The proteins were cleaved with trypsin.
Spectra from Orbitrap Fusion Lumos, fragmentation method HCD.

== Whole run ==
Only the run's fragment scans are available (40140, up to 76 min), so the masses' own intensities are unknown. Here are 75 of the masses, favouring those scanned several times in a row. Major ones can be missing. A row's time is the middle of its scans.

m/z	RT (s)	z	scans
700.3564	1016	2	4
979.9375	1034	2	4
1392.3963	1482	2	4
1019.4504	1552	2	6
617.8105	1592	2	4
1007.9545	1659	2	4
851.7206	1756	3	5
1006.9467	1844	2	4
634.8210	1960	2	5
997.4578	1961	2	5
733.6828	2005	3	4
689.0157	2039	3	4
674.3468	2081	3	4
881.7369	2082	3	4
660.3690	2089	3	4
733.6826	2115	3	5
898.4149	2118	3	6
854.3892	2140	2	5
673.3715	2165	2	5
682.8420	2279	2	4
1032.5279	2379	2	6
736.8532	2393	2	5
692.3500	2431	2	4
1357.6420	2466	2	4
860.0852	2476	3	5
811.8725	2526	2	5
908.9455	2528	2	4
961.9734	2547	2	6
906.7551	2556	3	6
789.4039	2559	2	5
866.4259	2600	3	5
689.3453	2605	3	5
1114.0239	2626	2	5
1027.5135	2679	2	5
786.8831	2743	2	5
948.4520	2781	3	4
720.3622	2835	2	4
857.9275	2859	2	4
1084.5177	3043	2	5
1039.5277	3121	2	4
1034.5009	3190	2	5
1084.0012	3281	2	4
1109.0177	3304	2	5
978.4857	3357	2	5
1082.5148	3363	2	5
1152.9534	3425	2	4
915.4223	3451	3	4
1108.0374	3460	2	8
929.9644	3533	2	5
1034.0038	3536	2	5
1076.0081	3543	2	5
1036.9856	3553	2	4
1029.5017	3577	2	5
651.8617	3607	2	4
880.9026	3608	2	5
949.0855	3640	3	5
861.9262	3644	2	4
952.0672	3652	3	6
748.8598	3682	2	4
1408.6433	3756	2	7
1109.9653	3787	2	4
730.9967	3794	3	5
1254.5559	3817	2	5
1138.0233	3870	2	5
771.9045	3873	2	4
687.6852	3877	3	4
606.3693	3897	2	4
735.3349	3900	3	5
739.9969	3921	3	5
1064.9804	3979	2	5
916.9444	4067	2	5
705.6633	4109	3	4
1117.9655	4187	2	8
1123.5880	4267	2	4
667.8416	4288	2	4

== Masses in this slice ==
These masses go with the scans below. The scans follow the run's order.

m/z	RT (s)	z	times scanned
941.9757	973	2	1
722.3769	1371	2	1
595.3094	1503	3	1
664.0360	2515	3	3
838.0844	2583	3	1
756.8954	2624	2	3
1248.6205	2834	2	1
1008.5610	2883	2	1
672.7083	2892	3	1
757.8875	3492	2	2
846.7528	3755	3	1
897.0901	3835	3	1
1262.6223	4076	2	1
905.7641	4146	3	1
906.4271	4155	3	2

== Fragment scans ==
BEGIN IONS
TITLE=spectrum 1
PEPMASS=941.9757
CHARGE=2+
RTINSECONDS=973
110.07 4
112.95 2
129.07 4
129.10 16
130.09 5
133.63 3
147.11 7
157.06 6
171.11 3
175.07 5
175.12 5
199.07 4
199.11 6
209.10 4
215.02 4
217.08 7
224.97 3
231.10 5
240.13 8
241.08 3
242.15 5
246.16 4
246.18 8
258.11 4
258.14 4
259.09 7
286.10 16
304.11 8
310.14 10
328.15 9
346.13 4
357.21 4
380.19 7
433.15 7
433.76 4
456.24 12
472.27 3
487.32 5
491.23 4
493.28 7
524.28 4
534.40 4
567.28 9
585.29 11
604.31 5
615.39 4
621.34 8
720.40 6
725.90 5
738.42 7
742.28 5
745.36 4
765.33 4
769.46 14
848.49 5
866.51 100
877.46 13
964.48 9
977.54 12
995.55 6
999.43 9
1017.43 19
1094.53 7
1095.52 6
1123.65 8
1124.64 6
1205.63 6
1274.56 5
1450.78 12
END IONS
Putative peptide: SSEEPTEKEPPGQLQVK (firm, 99%)
Fragment annotation:
  147.11 y1
  246.18 y2
  487.32 y4
  615.39 y5
  769.46 y7
  866.51 y8
  433.76 y8^2
  995.55 y9
  1123.65 y10
  1450.78 y13
  725.90 y13^2
  175.07 b2
  304.11 b3
  433.15 b4
  1017.43 b9
  129.10 y1-H2O
  130.09 y1-NH3
  357.21 y3-NH3
  977.54 y9-H2O
  157.06 b2-H2O
  286.10 b3-H2O
  742.28 b7-H2O
  999.43 b9-H2O
  171.11 int(PT-CO)
  199.07 int(SE-H2O)
  199.11 int(PT)
  217.08 int(SE)
  231.10 int(TE)
  240.13 int(EK-H2O)
  241.08 int(EE-H2O)
  242.15 int(QL)
  258.14 int(EK)
  259.09 int(EE)
  310.14 int(EPT-H2O)
  328.15 int(EPT)
  380.19 int(PPGQ)
  456.24 int(PTEK)
  524.28 int(PGQLQ)
  585.29 int(PTEKE)
  621.34 int(PPGQLQ)

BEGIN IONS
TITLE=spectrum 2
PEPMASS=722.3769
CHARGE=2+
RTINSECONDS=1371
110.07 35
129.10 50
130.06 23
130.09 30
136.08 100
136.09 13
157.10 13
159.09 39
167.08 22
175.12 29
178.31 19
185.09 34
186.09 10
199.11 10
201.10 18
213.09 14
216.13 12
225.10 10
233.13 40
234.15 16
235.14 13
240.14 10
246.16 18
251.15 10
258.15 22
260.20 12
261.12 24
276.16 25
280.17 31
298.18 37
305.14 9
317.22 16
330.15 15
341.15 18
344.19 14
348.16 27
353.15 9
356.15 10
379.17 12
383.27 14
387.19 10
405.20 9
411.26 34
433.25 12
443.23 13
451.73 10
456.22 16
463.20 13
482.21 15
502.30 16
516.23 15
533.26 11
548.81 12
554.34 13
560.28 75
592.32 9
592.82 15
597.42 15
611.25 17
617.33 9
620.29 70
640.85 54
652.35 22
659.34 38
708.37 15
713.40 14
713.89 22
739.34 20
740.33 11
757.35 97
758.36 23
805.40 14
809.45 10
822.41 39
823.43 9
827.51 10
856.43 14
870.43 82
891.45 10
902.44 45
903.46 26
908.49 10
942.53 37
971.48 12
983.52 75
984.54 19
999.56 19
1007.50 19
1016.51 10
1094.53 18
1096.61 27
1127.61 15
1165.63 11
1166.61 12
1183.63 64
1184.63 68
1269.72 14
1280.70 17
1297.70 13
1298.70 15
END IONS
Putative peptide: YPSLLLHSQEEK (firm, 99%)
Fragment annotation:
  276.16 y2
  405.20 y3
  533.26 y4
  620.29 y5
  757.35 y6
  379.17 y6^2
  870.43 y7
  983.52 y8
  1096.61 y9
  548.81 y9^2
  1183.63 y10
  592.32 y10^2
  1280.70 y11
  640.85 y11^2
  261.12 b2
  348.16 b3
  129.10 y1-H2O
  130.09 y1-NH3
  258.15 y2-H2O
  387.19 y3-H2O
  516.23 y4-NH3
  739.34 y6-H2O
  740.33 y6-NH3
  1165.63 y10-H2O
  1166.61 y10-NH3
  330.15 b3-H2O
  443.23 b4-H2O
  233.13 a2
  157.10 int(PS-CO)
  167.08 int(PS-H2O)
  185.09 int(PS)
  225.10 int(HS)
  251.15 int(LH)
  280.17 int(PSL-H2O)
  298.18 int(PSL)
  411.26 int(PSLL)
  110.07 H immonium
  136.08 Y immonium
  1184.63 y10 iso1

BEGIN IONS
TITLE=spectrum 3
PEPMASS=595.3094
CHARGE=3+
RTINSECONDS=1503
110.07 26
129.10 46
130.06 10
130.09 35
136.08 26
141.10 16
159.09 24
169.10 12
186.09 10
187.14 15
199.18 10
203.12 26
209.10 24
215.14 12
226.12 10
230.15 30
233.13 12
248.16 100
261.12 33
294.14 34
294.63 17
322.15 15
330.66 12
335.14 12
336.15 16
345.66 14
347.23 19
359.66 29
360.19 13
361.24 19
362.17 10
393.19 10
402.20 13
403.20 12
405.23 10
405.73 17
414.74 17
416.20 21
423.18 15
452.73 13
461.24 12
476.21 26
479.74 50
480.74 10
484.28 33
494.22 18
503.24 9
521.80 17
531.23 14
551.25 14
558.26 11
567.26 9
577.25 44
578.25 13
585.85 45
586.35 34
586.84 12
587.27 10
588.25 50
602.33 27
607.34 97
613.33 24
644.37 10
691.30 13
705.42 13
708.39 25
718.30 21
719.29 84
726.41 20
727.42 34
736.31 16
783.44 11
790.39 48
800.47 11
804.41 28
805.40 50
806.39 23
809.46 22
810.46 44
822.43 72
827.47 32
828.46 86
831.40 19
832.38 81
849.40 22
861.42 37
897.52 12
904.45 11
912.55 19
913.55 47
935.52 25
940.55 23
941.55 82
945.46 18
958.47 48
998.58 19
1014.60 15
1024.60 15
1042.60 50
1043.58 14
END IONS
Putative peptide: QGPQHGMLINTPYVTK (firm, 99%)
Fragment annotation:
  248.16 y2
  347.23 y3
  607.34 y5
  708.39 y6
  822.43 y7
  935.52 y8
  186.09 b2
  736.31 b7
  849.40 b8
  129.10 y1-H2O
  130.09 y1-NH3
  230.15 y2-H2O
  393.19 b4-H2O
  531.23 b5-NH3
  587.27 b6-H2O
  588.25 b6-NH3
  294.14 b6-H2O^2
  294.63 b6-NH3^2
  718.30 b7-H2O
  719.29 b7-NH3
  359.66 b7-H2O^2
  831.40 b8-H2O
  832.38 b8-NH3
  416.20 b8-H2O^2
  945.46 b9-NH3
  360.19 int(PYV)
  362.17 int(TPY)
  461.24 int(TPYV)
  110.07 H immonium
  136.08 Y immonium
Probably co-isolated: RVLDELTLTK (2+), giving y3 361.24, b4 484.28, b5 613.33, b6 726.41, b8 940.55

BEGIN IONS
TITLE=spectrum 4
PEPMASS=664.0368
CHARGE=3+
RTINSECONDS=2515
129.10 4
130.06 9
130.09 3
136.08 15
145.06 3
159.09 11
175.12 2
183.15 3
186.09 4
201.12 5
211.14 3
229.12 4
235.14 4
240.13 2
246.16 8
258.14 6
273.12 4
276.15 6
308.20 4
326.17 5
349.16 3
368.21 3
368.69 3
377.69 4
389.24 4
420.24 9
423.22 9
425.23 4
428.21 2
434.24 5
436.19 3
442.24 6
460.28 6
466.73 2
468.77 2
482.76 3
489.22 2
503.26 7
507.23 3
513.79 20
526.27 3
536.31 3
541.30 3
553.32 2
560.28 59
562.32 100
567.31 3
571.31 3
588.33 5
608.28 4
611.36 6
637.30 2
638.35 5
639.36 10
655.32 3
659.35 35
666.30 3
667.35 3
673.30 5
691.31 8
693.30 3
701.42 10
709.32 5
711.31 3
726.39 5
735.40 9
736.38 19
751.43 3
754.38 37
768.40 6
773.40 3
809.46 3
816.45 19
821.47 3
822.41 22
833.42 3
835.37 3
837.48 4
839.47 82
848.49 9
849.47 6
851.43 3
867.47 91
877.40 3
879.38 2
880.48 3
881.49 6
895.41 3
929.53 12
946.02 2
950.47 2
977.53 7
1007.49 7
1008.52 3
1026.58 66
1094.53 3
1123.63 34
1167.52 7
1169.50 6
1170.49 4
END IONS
Putative peptide: VEGRPGASLPPLDLQALEK (firm, 99%)
Fragment annotation:
  276.15 y2
  389.24 y3
  460.28 y4
  588.33 y5
  701.42 y6
  816.45 y7
  929.53 y8
  1026.58 y9
  513.79 y9^2
  1123.63 y10
  562.32 y10^2
  881.49 y17^2
  946.02 y18^2
  229.12 b2
  442.24 b4
  667.35 b7
  754.38 b8
  377.69 b8^2
  867.47 b9
  434.24 b9^2
  482.76 b10^2
  129.10 y1-H2O
  130.09 y1-NH3
  571.31 y5-NH3
  736.38 b8-H2O
  368.69 b8-H2O^2
  425.23 b9-H2O^2
  201.12 a2
  258.14 a3
  639.36 a7
  726.39 a8
  839.47 a9
  183.15 int(LP-CO)
  211.14 int(LP)
  308.20 int(LPP)
  326.17 int(PLD)
  368.21 int(GRPG)
  423.22 int(PPLD)
  428.21 int(DLQA)
  536.31 int(PPLDL)
  567.31 int(PLDLQ)
  638.35 int(PLDLQA)

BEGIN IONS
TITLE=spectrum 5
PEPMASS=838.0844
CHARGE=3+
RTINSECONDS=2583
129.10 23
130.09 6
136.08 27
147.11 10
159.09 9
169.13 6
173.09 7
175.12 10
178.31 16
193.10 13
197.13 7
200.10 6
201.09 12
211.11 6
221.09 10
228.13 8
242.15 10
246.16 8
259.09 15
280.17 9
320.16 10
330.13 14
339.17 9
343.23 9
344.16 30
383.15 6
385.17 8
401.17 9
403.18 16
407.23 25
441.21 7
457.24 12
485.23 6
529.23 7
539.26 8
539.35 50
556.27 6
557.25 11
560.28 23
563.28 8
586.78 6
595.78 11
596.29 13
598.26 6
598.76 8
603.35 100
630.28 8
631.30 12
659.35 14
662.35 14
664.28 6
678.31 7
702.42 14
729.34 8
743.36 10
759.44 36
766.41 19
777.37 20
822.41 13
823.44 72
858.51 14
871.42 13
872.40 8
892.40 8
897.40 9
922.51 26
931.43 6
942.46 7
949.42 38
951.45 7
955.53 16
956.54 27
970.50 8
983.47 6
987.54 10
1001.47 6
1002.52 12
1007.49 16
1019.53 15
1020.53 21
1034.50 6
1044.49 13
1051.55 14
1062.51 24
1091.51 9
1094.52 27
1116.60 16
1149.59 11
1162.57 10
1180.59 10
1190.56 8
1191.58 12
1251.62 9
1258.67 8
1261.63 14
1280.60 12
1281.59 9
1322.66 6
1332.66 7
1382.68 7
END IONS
Putative peptide: GYVKDVDDGLQAAEEVGYPVM(+15.99)IK (fair, 75%)
Fragment annotation:
  147.11 y1
  407.23 y3
  603.35 y5
  766.41 y6
  823.44 y7
  922.51 y8
  1051.55 y9
  1180.59 y10
  1251.62 y11
  1322.66 y12
  221.09 b2
  320.16 b3
  563.28 b5
  662.35 b6
  777.37 b7
  892.40 b8
  949.42 b9
  1062.51 b10
  1190.56 b11
  595.78 b11^2
  631.30 b12^2
  1332.66 b13
  129.10 y1-H2O
  130.09 y1-NH3
  343.23 y3-CH4SO
  539.35 y5-CH4SO
  702.42 y6-CH4SO
  759.44 y7-CH4SO
  858.51 y8-CH4SO
  1116.60 y10-CH4SO
  1162.57 y10-H2O
  1258.67 y12-CH4SO
  1044.49 b10-H2O
  586.78 b11-H2O^2
  193.10 a2
  330.13 int(DVD)
  344.16 int(PVM(+15.99))
  401.17 int(DDGL)
  457.24 int(PVM(+15.99)I)
  136.08 Y immonium
  596.29 b11^2 iso1

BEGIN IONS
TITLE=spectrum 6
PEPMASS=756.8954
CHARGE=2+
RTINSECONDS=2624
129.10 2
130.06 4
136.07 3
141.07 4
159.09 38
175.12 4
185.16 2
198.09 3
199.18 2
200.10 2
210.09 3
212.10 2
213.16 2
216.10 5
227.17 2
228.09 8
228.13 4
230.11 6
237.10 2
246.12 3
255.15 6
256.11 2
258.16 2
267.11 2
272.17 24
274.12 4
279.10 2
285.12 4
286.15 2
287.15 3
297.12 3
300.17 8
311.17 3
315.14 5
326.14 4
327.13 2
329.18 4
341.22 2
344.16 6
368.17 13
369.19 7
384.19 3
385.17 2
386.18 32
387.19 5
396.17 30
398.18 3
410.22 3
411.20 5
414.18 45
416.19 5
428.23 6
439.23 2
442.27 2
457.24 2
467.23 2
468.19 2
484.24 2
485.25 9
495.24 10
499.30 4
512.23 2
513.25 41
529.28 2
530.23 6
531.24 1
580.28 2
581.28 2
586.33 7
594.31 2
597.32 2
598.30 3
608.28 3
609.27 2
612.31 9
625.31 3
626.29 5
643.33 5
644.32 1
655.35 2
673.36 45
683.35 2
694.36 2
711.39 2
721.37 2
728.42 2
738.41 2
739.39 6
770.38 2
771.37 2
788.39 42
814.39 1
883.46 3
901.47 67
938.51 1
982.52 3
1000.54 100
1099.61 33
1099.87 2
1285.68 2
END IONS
Putative peptide: (+26.02)-GGSWVVIDSSINPR (good, 85%)
Fragment annotation:
  175.12 y1
  272.17 y2
  499.30 y4
  586.33 y5
  673.36 y6
  788.39 y7
  901.47 y8
  1000.54 y9
  1099.61 y10
  1285.68 y11
  141.07 b2
  414.18 b4
  513.25 b5
  612.31 b6
  255.15 y2-NH3
  369.19 y3-NH3
  655.35 y6-H2O
  770.38 y7-H2O
  883.46 y8-H2O
  210.09 b3-H2O
  396.17 b4-H2O
  495.24 b5-H2O
  594.31 b6-H2O
  200.10 a3
  485.25 a5
  185.16 int(VI-CO)
  212.10 int(NP)
  213.16 int(VI)
  228.13 int(IN)
  246.12 int(SW-CO)
  256.11 int(SW-H2O)
  258.16 int(WV-CO)
  274.12 int(SW)
  286.15 int(WV)
  159.09 W immonium

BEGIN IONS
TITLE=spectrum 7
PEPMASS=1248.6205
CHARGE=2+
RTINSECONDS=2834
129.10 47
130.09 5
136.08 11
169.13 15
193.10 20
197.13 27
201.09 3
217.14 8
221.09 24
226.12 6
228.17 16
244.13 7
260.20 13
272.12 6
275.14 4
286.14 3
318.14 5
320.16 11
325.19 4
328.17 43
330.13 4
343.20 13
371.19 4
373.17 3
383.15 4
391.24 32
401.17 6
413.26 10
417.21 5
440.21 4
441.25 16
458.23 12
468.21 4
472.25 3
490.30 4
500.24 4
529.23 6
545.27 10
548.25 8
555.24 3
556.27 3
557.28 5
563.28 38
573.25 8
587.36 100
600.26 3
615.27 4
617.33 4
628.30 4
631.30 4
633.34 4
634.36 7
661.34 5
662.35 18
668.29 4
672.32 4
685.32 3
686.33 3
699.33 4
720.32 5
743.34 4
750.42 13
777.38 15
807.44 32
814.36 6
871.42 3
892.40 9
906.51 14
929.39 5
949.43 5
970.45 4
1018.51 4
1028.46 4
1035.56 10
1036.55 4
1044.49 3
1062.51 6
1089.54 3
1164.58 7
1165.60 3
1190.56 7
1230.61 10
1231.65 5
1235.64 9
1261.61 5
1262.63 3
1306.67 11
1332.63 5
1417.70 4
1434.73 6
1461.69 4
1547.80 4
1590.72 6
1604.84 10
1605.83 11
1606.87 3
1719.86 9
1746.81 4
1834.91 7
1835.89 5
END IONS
Putative peptide: GYVKDVDDGLQAAEEVGYPVMIK (firm, 99%)
Fragment annotation:
  260.20 y2
  391.24 y3
  490.30 y4
  587.36 y5
  750.42 y6
  807.44 y7
  906.51 y8
  1035.56 y9
  1164.58 y10
  1235.64 y11
  1306.67 y12
  1434.73 y13
  1547.80 y14
  1604.84 y15
  1719.86 y16
  1834.91 y17
  221.09 b2
  320.16 b3
  563.28 b5
  662.35 b6
  777.38 b7
  892.40 b8
  949.43 b9
  1062.51 b10
  1190.56 b11
  1261.61 b12
  631.30 b12^2
  1332.63 b13
  1461.69 b14
  1590.72 b15
  1746.81 b17
  129.10 y1-H2O
  130.09 y1-NH3
  1417.70 y13-NH3
  545.27 b5-H2O
  1044.49 b10-H2O
  193.10 a2
  169.13 int(PV-CO)
  197.13 int(PV)
  201.09 int(AE)
  228.17 int(VK)
  244.13 int(KD)
  272.12 int(AAE)
  286.14 int(DGL)
  318.14 int(GYP)
  328.17 int(PVM)
  330.13 int(DVD)
  343.20 int(VKD)
  401.17 int(DDGL)
  417.21 int(VGYP)
  441.25 int(PVMI)
  458.23 int(KDVD)
  136.08 Y immonium
  1605.83 y15 iso1

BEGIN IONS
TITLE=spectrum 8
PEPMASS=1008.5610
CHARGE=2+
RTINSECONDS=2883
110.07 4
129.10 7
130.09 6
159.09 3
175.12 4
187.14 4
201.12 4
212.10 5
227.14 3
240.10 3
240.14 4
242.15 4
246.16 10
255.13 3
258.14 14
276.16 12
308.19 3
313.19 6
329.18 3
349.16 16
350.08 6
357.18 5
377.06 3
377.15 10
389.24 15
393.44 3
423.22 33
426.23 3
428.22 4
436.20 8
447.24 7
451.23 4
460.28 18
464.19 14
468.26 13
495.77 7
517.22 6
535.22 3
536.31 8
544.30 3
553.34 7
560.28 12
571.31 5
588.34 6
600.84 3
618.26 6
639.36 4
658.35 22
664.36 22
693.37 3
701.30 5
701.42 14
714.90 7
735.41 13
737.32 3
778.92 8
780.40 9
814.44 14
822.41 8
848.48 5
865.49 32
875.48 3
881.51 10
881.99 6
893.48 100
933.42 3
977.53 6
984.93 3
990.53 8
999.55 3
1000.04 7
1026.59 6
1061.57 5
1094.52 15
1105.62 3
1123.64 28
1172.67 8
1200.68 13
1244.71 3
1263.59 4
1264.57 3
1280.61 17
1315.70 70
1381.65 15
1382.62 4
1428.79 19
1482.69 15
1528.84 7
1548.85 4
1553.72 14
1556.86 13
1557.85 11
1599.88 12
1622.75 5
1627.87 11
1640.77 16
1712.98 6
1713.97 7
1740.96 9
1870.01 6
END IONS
Putative peptide: (+26.02)-VEGRPGASLPPLDLQALEK (speculative, 25%)
Fragment annotation:
  276.16 y2
  389.24 y3
  460.28 y4
  588.34 y5
  701.42 y6
  1026.59 y9
  1123.64 y10
  1548.85 y15
  881.51 y17^2
  255.13 b2
  468.26 b4
  693.37 b7
  780.40 b8
  893.48 b9
  447.24 b9^2
  990.53 b10
  495.77 b10^2
  544.30 b11^2
  1200.68 b12
  600.84 b12^2
  1315.70 b13
  658.35 b13^2
  1428.79 b14
  714.90 b14^2
  1556.86 b15
  778.92 b15^2
  1627.87 b16
  814.44 b16^2
  1740.96 b17
  1870.01 b18
  129.10 y1-H2O
  130.09 y1-NH3
  258.14 y2-H2O
  571.31 y5-NH3
  1105.62 y10-H2O
  451.23 b4-NH3
  875.48 b9-H2O
  227.14 a2
  865.49 a9
  1528.84 a15
  1599.88 a16
  1712.98 a17
  999.55 precursor-H2O^2
  1000.04 precursor-NH3^2
  201.12 int(SL)
  242.15 int(LQ)
  308.19 int(LPP)
  313.19 int(LQA)
  329.18 int(GASL)
  357.18 int(DLQ)
  423.22 int(PPLD)
  428.22 int(DLQA)
  536.31 int(PPLDL)
  664.36 int(PPLDLQ)
  1713.97 a17 iso1

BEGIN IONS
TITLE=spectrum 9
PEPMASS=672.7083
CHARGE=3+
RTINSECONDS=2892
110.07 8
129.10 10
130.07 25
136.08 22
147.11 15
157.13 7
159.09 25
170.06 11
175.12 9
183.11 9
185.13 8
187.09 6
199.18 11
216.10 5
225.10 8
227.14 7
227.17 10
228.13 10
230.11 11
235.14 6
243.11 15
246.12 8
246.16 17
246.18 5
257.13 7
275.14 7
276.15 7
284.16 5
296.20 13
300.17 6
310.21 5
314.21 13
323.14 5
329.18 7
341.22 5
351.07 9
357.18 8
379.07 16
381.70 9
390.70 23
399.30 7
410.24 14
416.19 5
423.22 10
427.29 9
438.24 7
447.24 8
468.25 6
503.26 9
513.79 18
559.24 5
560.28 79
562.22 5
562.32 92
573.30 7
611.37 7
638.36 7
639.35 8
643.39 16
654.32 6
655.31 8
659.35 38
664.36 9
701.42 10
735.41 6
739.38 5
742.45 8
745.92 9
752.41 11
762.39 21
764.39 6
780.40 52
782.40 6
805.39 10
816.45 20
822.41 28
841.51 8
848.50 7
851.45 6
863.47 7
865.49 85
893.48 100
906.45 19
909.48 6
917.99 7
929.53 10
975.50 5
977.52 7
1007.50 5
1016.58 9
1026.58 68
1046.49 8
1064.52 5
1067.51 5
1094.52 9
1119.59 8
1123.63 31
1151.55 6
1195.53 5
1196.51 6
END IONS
Against scan 4, this peptide measures about 26.01 Da heavier. The peaks in common include that scan's y2, y6, y7, y8, y9, y9^2, y10 and y10^2. Moved by the same mass, divided by the ion's charge: scan 4's b4 to 468.25, b8 to 780.40, b8^2 to 390.70, b9 to 893.48, b9^2 to 447.24.
Putative peptide: (+26.02)-VEGRPGASLPPLDLQALEK (fair, 80%)
Fragment annotation:
  147.11 y1
  276.15 y2
  701.42 y6
  816.45 y7
  929.53 y8
  1026.58 y9
  513.79 y9^2
  1123.63 y10
  562.32 y10^2
  468.25 b4
  780.40 b8
  390.70 b8^2
  893.48 b9
  447.24 b9^2
  129.10 y1-H2O
  762.39 b8-H2O
  381.70 b8-H2O^2
  438.24 b9-H2O^2
  227.14 a2
  284.16 a3
  752.41 a8
  865.49 a9
  216.10 int(GAS)
  329.18 int(GASL)
  423.22 int(PPLD)
  664.36 int(PPLDLQ)

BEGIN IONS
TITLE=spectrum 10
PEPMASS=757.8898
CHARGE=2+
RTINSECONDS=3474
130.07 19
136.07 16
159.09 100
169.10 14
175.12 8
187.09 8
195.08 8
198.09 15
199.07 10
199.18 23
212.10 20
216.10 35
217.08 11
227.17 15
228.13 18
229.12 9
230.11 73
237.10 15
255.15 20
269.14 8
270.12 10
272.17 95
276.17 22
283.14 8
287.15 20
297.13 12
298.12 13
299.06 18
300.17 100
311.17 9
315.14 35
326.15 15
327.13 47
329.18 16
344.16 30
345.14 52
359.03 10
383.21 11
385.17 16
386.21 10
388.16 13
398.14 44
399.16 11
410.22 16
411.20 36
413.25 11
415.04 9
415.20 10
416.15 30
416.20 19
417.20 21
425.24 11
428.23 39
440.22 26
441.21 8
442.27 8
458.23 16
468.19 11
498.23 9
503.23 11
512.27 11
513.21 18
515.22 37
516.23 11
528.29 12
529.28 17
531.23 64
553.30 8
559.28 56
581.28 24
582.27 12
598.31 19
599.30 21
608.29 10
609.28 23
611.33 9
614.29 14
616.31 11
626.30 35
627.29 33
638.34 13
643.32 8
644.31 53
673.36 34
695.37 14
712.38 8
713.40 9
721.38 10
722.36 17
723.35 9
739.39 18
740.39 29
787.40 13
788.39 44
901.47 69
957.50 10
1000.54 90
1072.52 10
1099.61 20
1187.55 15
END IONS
Against scan 6, the neutral mass is about 1.99 Da heavier. Shared peaks include that scan's y1, y2, y6, y7, y8, y9 and y10. Moved by the same mass: scan 6's b6 to 614.29.
Putative peptide: (+27.99)-GGSWVVIDSSINPR (fair, 70%) / GGS(+27.99)WVVIDSSINPR (speculative, 20%)
Fragment annotation (first sequence):
  175.12 y1
  272.17 y2
  386.21 y3
  673.36 y6
  788.39 y7
  901.47 y8
  1000.54 y9
  1099.61 y10
  416.15 b4
  515.22 b5
  614.29 b6
  255.15 y2-NH3
  398.14 b4-H2O
  388.16 a4
  159.09 W immonium

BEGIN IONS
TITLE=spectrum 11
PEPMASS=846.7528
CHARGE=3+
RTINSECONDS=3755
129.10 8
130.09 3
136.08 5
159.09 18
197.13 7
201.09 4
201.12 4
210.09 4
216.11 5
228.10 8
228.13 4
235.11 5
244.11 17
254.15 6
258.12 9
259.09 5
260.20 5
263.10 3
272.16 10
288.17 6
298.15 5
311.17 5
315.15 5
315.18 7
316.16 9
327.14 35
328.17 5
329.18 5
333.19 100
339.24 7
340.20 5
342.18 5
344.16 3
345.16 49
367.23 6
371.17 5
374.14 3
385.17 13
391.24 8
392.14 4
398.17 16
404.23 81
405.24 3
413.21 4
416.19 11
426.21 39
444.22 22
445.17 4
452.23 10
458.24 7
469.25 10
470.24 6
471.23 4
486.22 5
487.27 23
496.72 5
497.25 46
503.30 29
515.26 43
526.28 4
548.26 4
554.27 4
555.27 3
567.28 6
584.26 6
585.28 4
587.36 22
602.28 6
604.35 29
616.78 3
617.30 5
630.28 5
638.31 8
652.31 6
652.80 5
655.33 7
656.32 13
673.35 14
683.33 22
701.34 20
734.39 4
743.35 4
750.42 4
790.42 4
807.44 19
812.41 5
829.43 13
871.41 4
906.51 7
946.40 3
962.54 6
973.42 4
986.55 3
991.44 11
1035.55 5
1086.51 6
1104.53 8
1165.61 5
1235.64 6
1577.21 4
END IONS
Compared with scan 7, this peptide measures about 42.01 Da heavier. Shared peaks include scan 7's y2, y3, y5, y6, y7, y8, y9 and y11. Shifted by that mass, divided by the ion's charge: that scan's b2 to 263.10, b9 to 991.44, b10 to 1104.53, b12^2 to 652.31.
Putative peptide: (+42.01)-GYVKDVDDGLQAAEEVGYPVMIK (tentative, 60%)
Fragment annotation:
  260.20 y2
  391.24 y3
  587.36 y5
  750.42 y6
  807.44 y7
  404.23 y7^2
  906.51 y8
  1035.55 y9
  1235.64 y11
  263.10 b2
  991.44 b9
  1104.53 b10
  616.78 b11^2
  652.31 b12^2
  129.10 y1-H2O
  130.09 y1-NH3
  790.42 y7-NH3
  344.16 b3-H2O
  973.42 b9-H2O
  1086.51 b10-H2O
  743.35 b14-H2O^2
  235.11 a2
  328.17 int(PVM)
  136.08 Y immonium

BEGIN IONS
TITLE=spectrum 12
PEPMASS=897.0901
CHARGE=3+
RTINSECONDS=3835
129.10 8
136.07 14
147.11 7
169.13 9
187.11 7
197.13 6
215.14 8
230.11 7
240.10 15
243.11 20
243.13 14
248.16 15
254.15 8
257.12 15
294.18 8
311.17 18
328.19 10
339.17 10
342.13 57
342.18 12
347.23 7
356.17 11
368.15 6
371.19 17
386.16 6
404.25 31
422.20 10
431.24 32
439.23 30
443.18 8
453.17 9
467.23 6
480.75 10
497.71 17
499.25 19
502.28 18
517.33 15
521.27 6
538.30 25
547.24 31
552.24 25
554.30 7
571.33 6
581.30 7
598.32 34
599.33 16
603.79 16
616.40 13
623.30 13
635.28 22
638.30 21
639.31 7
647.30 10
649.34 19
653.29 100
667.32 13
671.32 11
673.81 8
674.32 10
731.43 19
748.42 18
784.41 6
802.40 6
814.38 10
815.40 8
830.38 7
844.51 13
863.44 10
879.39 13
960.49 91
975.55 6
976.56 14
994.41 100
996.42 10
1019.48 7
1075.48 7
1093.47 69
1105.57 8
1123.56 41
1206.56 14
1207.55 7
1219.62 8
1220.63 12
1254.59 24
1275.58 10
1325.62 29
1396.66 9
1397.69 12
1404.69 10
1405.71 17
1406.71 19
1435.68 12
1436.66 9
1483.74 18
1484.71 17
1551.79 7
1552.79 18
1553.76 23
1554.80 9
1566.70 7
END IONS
Putative peptide: HGEEVTPEDVLSAAMYPDVFAHFK (firm, 99%)
Fragment annotation:
  147.11 y1
  294.18 y2
  431.24 y3
  502.28 y4
  649.34 y5
  748.42 y6
  863.44 y7
  960.49 y8
  480.75 y8^2
  1123.56 y9
  1254.59 y10
  1325.62 y11
  1396.66 y12
  453.17 b4
  552.24 b5
  653.29 b6
  879.39 b8
  994.41 b9
  497.71 b9^2
  1093.47 b10
  547.24 b10^2
  1206.56 b11
  603.79 b11^2
  647.30 b12^2
  1435.68 b14
  1566.70 b15
  129.10 y1-H2O
  635.28 b6-H2O
  1075.48 b10-H2O
  1275.58 b12-H2O
  638.30 b12-H2O^2
  673.81 b13-H2O^2
  230.11 int(SAA)
  342.13 int(PED)
  356.17 int(FAH)
  443.18 int(TPED)
  667.32 int(PDVFAH)
  136.07 Y immonium
  674.32 b13-H2O^2 iso1

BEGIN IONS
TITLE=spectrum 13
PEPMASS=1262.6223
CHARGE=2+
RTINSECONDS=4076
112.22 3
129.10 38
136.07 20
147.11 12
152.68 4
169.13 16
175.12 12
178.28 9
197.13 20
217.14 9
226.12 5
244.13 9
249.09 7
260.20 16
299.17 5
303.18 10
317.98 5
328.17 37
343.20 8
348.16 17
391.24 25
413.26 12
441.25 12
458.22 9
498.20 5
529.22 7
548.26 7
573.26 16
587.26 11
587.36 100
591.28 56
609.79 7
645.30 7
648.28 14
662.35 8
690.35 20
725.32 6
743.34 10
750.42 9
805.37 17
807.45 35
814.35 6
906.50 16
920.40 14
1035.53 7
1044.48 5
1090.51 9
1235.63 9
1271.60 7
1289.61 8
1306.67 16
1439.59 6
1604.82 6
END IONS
Against scan 7, the neutral mass is about 28.00 Da heavier. The peaks in common include that scan's y3, y5, y6, y7, y8, y11, y12 and y15. Shifted by that mass: that scan's b2 to 249.09, b3 to 348.16, b5 to 591.28, b6 to 690.35, b7 to 805.37.
Putative peptide: (+27.99)-GYVKDVDDGLQAAEEVGYPVMIK (good, 85%)
Fragment annotation:
  147.11 y1
  260.20 y2
  391.24 y3
  587.36 y5
  750.42 y6
  807.45 y7
  906.50 y8
  1235.63 y11
  1306.67 y12
  1604.82 y15
  249.09 b2
  348.16 b3
  591.28 b5
  690.35 b6
  805.37 b7
  920.40 b8
  1090.51 b10
  609.79 b11^2
  1289.61 b12
  645.30 b12^2
  129.10 y1-H2O
  573.26 b5-H2O
  1271.60 b12-H2O
  662.35 a6
  169.13 int(PV-CO)
  197.13 int(PV)
  244.13 int(KD)
  328.17 int(PVM)
  343.20 int(VKD)
  441.25 int(PVMI)
  458.22 int(KDVD)
  136.07 Y immonium

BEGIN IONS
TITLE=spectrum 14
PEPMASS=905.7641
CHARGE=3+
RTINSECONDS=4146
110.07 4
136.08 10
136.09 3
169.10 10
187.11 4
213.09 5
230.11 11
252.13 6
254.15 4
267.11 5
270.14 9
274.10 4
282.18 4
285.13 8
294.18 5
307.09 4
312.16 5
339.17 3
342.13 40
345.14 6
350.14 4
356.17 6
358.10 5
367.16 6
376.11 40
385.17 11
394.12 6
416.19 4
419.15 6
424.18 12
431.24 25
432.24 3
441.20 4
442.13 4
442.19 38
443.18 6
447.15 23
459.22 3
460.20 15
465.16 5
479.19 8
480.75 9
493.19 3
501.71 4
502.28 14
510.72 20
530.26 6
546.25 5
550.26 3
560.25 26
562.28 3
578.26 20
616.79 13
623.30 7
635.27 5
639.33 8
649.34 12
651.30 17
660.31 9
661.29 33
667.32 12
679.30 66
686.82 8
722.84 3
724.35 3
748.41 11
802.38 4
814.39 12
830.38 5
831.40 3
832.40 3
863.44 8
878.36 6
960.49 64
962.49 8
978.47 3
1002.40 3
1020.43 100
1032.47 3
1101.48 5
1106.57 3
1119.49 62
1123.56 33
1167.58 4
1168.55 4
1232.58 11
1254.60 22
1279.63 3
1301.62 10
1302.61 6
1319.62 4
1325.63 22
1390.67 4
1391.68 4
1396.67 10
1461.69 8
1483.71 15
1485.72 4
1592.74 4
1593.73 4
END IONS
Compared with scan 12, this peptide measures about 26.02 Da heavier. Shared peaks include scan 12's y6, y7, y8, y8^2, y9, y10, y11 and y12. Shifted by that mass, divided by the ion's charge: scan 12's b4 to 479.19, b5 to 578.26, b6 to 679.30, b9 to 1020.43, b9^2 to 510.72.
Putative peptide: (+26.02)-HGEEVTPEDVLSAAMYPDVFAHFK (tentative, 60%)
Fragment annotation:
  294.18 y2
  431.24 y3
  502.28 y4
  649.34 y5
  748.41 y6
  863.44 y7
  960.49 y8
  480.75 y8^2
  1123.56 y9
  562.28 y9^2
  1254.60 y10
  1325.63 y11
  1396.67 y12
  1483.71 y13
  832.40 y22^3
  350.14 b3
  479.19 b4
  578.26 b5
  679.30 b6
  1020.43 b9
  510.72 b9^2
  1119.49 b10
  560.25 b10^2
  1232.58 b11
  616.79 b11^2
  1319.62 b12
  660.31 b12^2
  1461.69 b14
  1592.74 b15
  661.29 b6-H2O
  1002.40 b9-H2O
  501.71 b9-H2O^2
  1101.48 b10-H2O
  651.30 b12-H2O^2
  686.82 b13-H2O^2
  136.09 a1
  550.26 a5
  213.09 int(PD)
  230.11 int(SAA)
  285.13 int(HF)
  312.16 int(PDV)
  342.13 int(PED)
  356.17 int(FAH)
  441.20 int(PEDV)
  443.18 int(TPED)
  530.26 int(PDVFA)
  667.32 int(PDVFAH)
  110.07 H immonium
  136.08 Y immonium

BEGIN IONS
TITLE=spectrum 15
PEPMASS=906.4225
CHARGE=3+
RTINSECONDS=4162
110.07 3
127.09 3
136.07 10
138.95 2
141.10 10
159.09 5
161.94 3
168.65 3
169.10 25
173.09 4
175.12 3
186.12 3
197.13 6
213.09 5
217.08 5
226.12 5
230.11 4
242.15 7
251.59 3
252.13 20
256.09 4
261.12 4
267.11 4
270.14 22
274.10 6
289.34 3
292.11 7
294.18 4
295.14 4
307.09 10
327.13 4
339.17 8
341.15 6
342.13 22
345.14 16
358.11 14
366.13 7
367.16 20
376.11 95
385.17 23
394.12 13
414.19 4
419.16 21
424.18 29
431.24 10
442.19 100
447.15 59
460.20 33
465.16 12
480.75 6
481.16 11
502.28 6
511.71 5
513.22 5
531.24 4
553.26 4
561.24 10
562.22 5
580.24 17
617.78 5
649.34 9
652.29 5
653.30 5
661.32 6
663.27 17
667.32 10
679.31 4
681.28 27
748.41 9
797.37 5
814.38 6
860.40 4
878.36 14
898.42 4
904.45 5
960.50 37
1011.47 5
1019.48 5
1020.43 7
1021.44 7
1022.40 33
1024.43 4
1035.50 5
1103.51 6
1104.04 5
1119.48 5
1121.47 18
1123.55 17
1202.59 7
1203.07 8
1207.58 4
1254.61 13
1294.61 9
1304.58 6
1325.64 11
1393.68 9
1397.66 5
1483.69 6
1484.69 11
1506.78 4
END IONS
Compared with scan 12, this peptide measures about 28.00 Da heavier. Shared peaks include that scan's y4, y5, y6, y8, y8^2, y9, y10 and y11. Shifted by that mass, divided by the ion's charge: that scan's b4 to 481.16, b5 to 580.24, b6 to 681.28, b9 to 1022.40, b9^2 to 511.71.
Putative peptide: (+27.99)-HGEEVTPEDVLSAAMYPDVFAHFK (fair, 80%)
Fragment annotation:
  294.18 y2
  431.24 y3
  502.28 y4
  649.34 y5
  748.41 y6
  960.50 y8
  480.75 y8^2
  1123.55 y9
  1254.61 y10
  1325.64 y11
  1483.69 y13
  481.16 b4
  580.24 b5
  681.28 b6
  341.15 b6^2
  1022.40 b9
  511.71 b9^2
  1121.47 b10
  561.24 b10^2
  617.78 b11^2
  562.22 b5-H2O
  663.27 b6-H2O
  652.29 b12-H2O^2
  230.11 int(SAA)
  342.13 int(PED)
  667.32 int(PDVFAH)
  110.07 H immonium
  136.07 Y immonium
  1484.69 y13 iso1

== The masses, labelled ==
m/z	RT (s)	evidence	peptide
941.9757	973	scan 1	SSEEPTEKEPPGQLQVK
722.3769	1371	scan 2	YPSLLLHSQEEK
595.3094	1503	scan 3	QGPQHGMLINTPYVTK
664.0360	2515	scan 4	VEGRPGASLPPLDLQALEK
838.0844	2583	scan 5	GYVKDVDDGLQAAEEVGYPVM(+15.99)IK (uncertain)
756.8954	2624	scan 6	(+26.02)-GGSWVVIDSSINPR
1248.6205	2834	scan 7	GYVKDVDDGLQAAEEVGYPVMIK
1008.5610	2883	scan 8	(+26.02)-VEGRPGASLPPLDLQALEK (only a guess)
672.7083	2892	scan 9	(+26.02)-VEGRPGASLPPLDLQALEK (uncertain)
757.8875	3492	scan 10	(+27.99)-GGSWVVIDSSINPR (site uncertain)
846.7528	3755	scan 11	(+42.01)-GYVKDVDDGLQAAEEVGYPVMIK (uncertain)
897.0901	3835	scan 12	HGEEVTPEDVLSAAMYPDVFAHFK
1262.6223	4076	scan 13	(+27.99)-GYVKDVDDGLQAAEEVGYPVMIK
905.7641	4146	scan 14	(+26.02)-HGEEVTPEDVLSAAMYPDVFAHFK (uncertain)
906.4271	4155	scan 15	(+27.99)-HGEEVTPEDVLSAAMYPDVFAHFK (uncertain)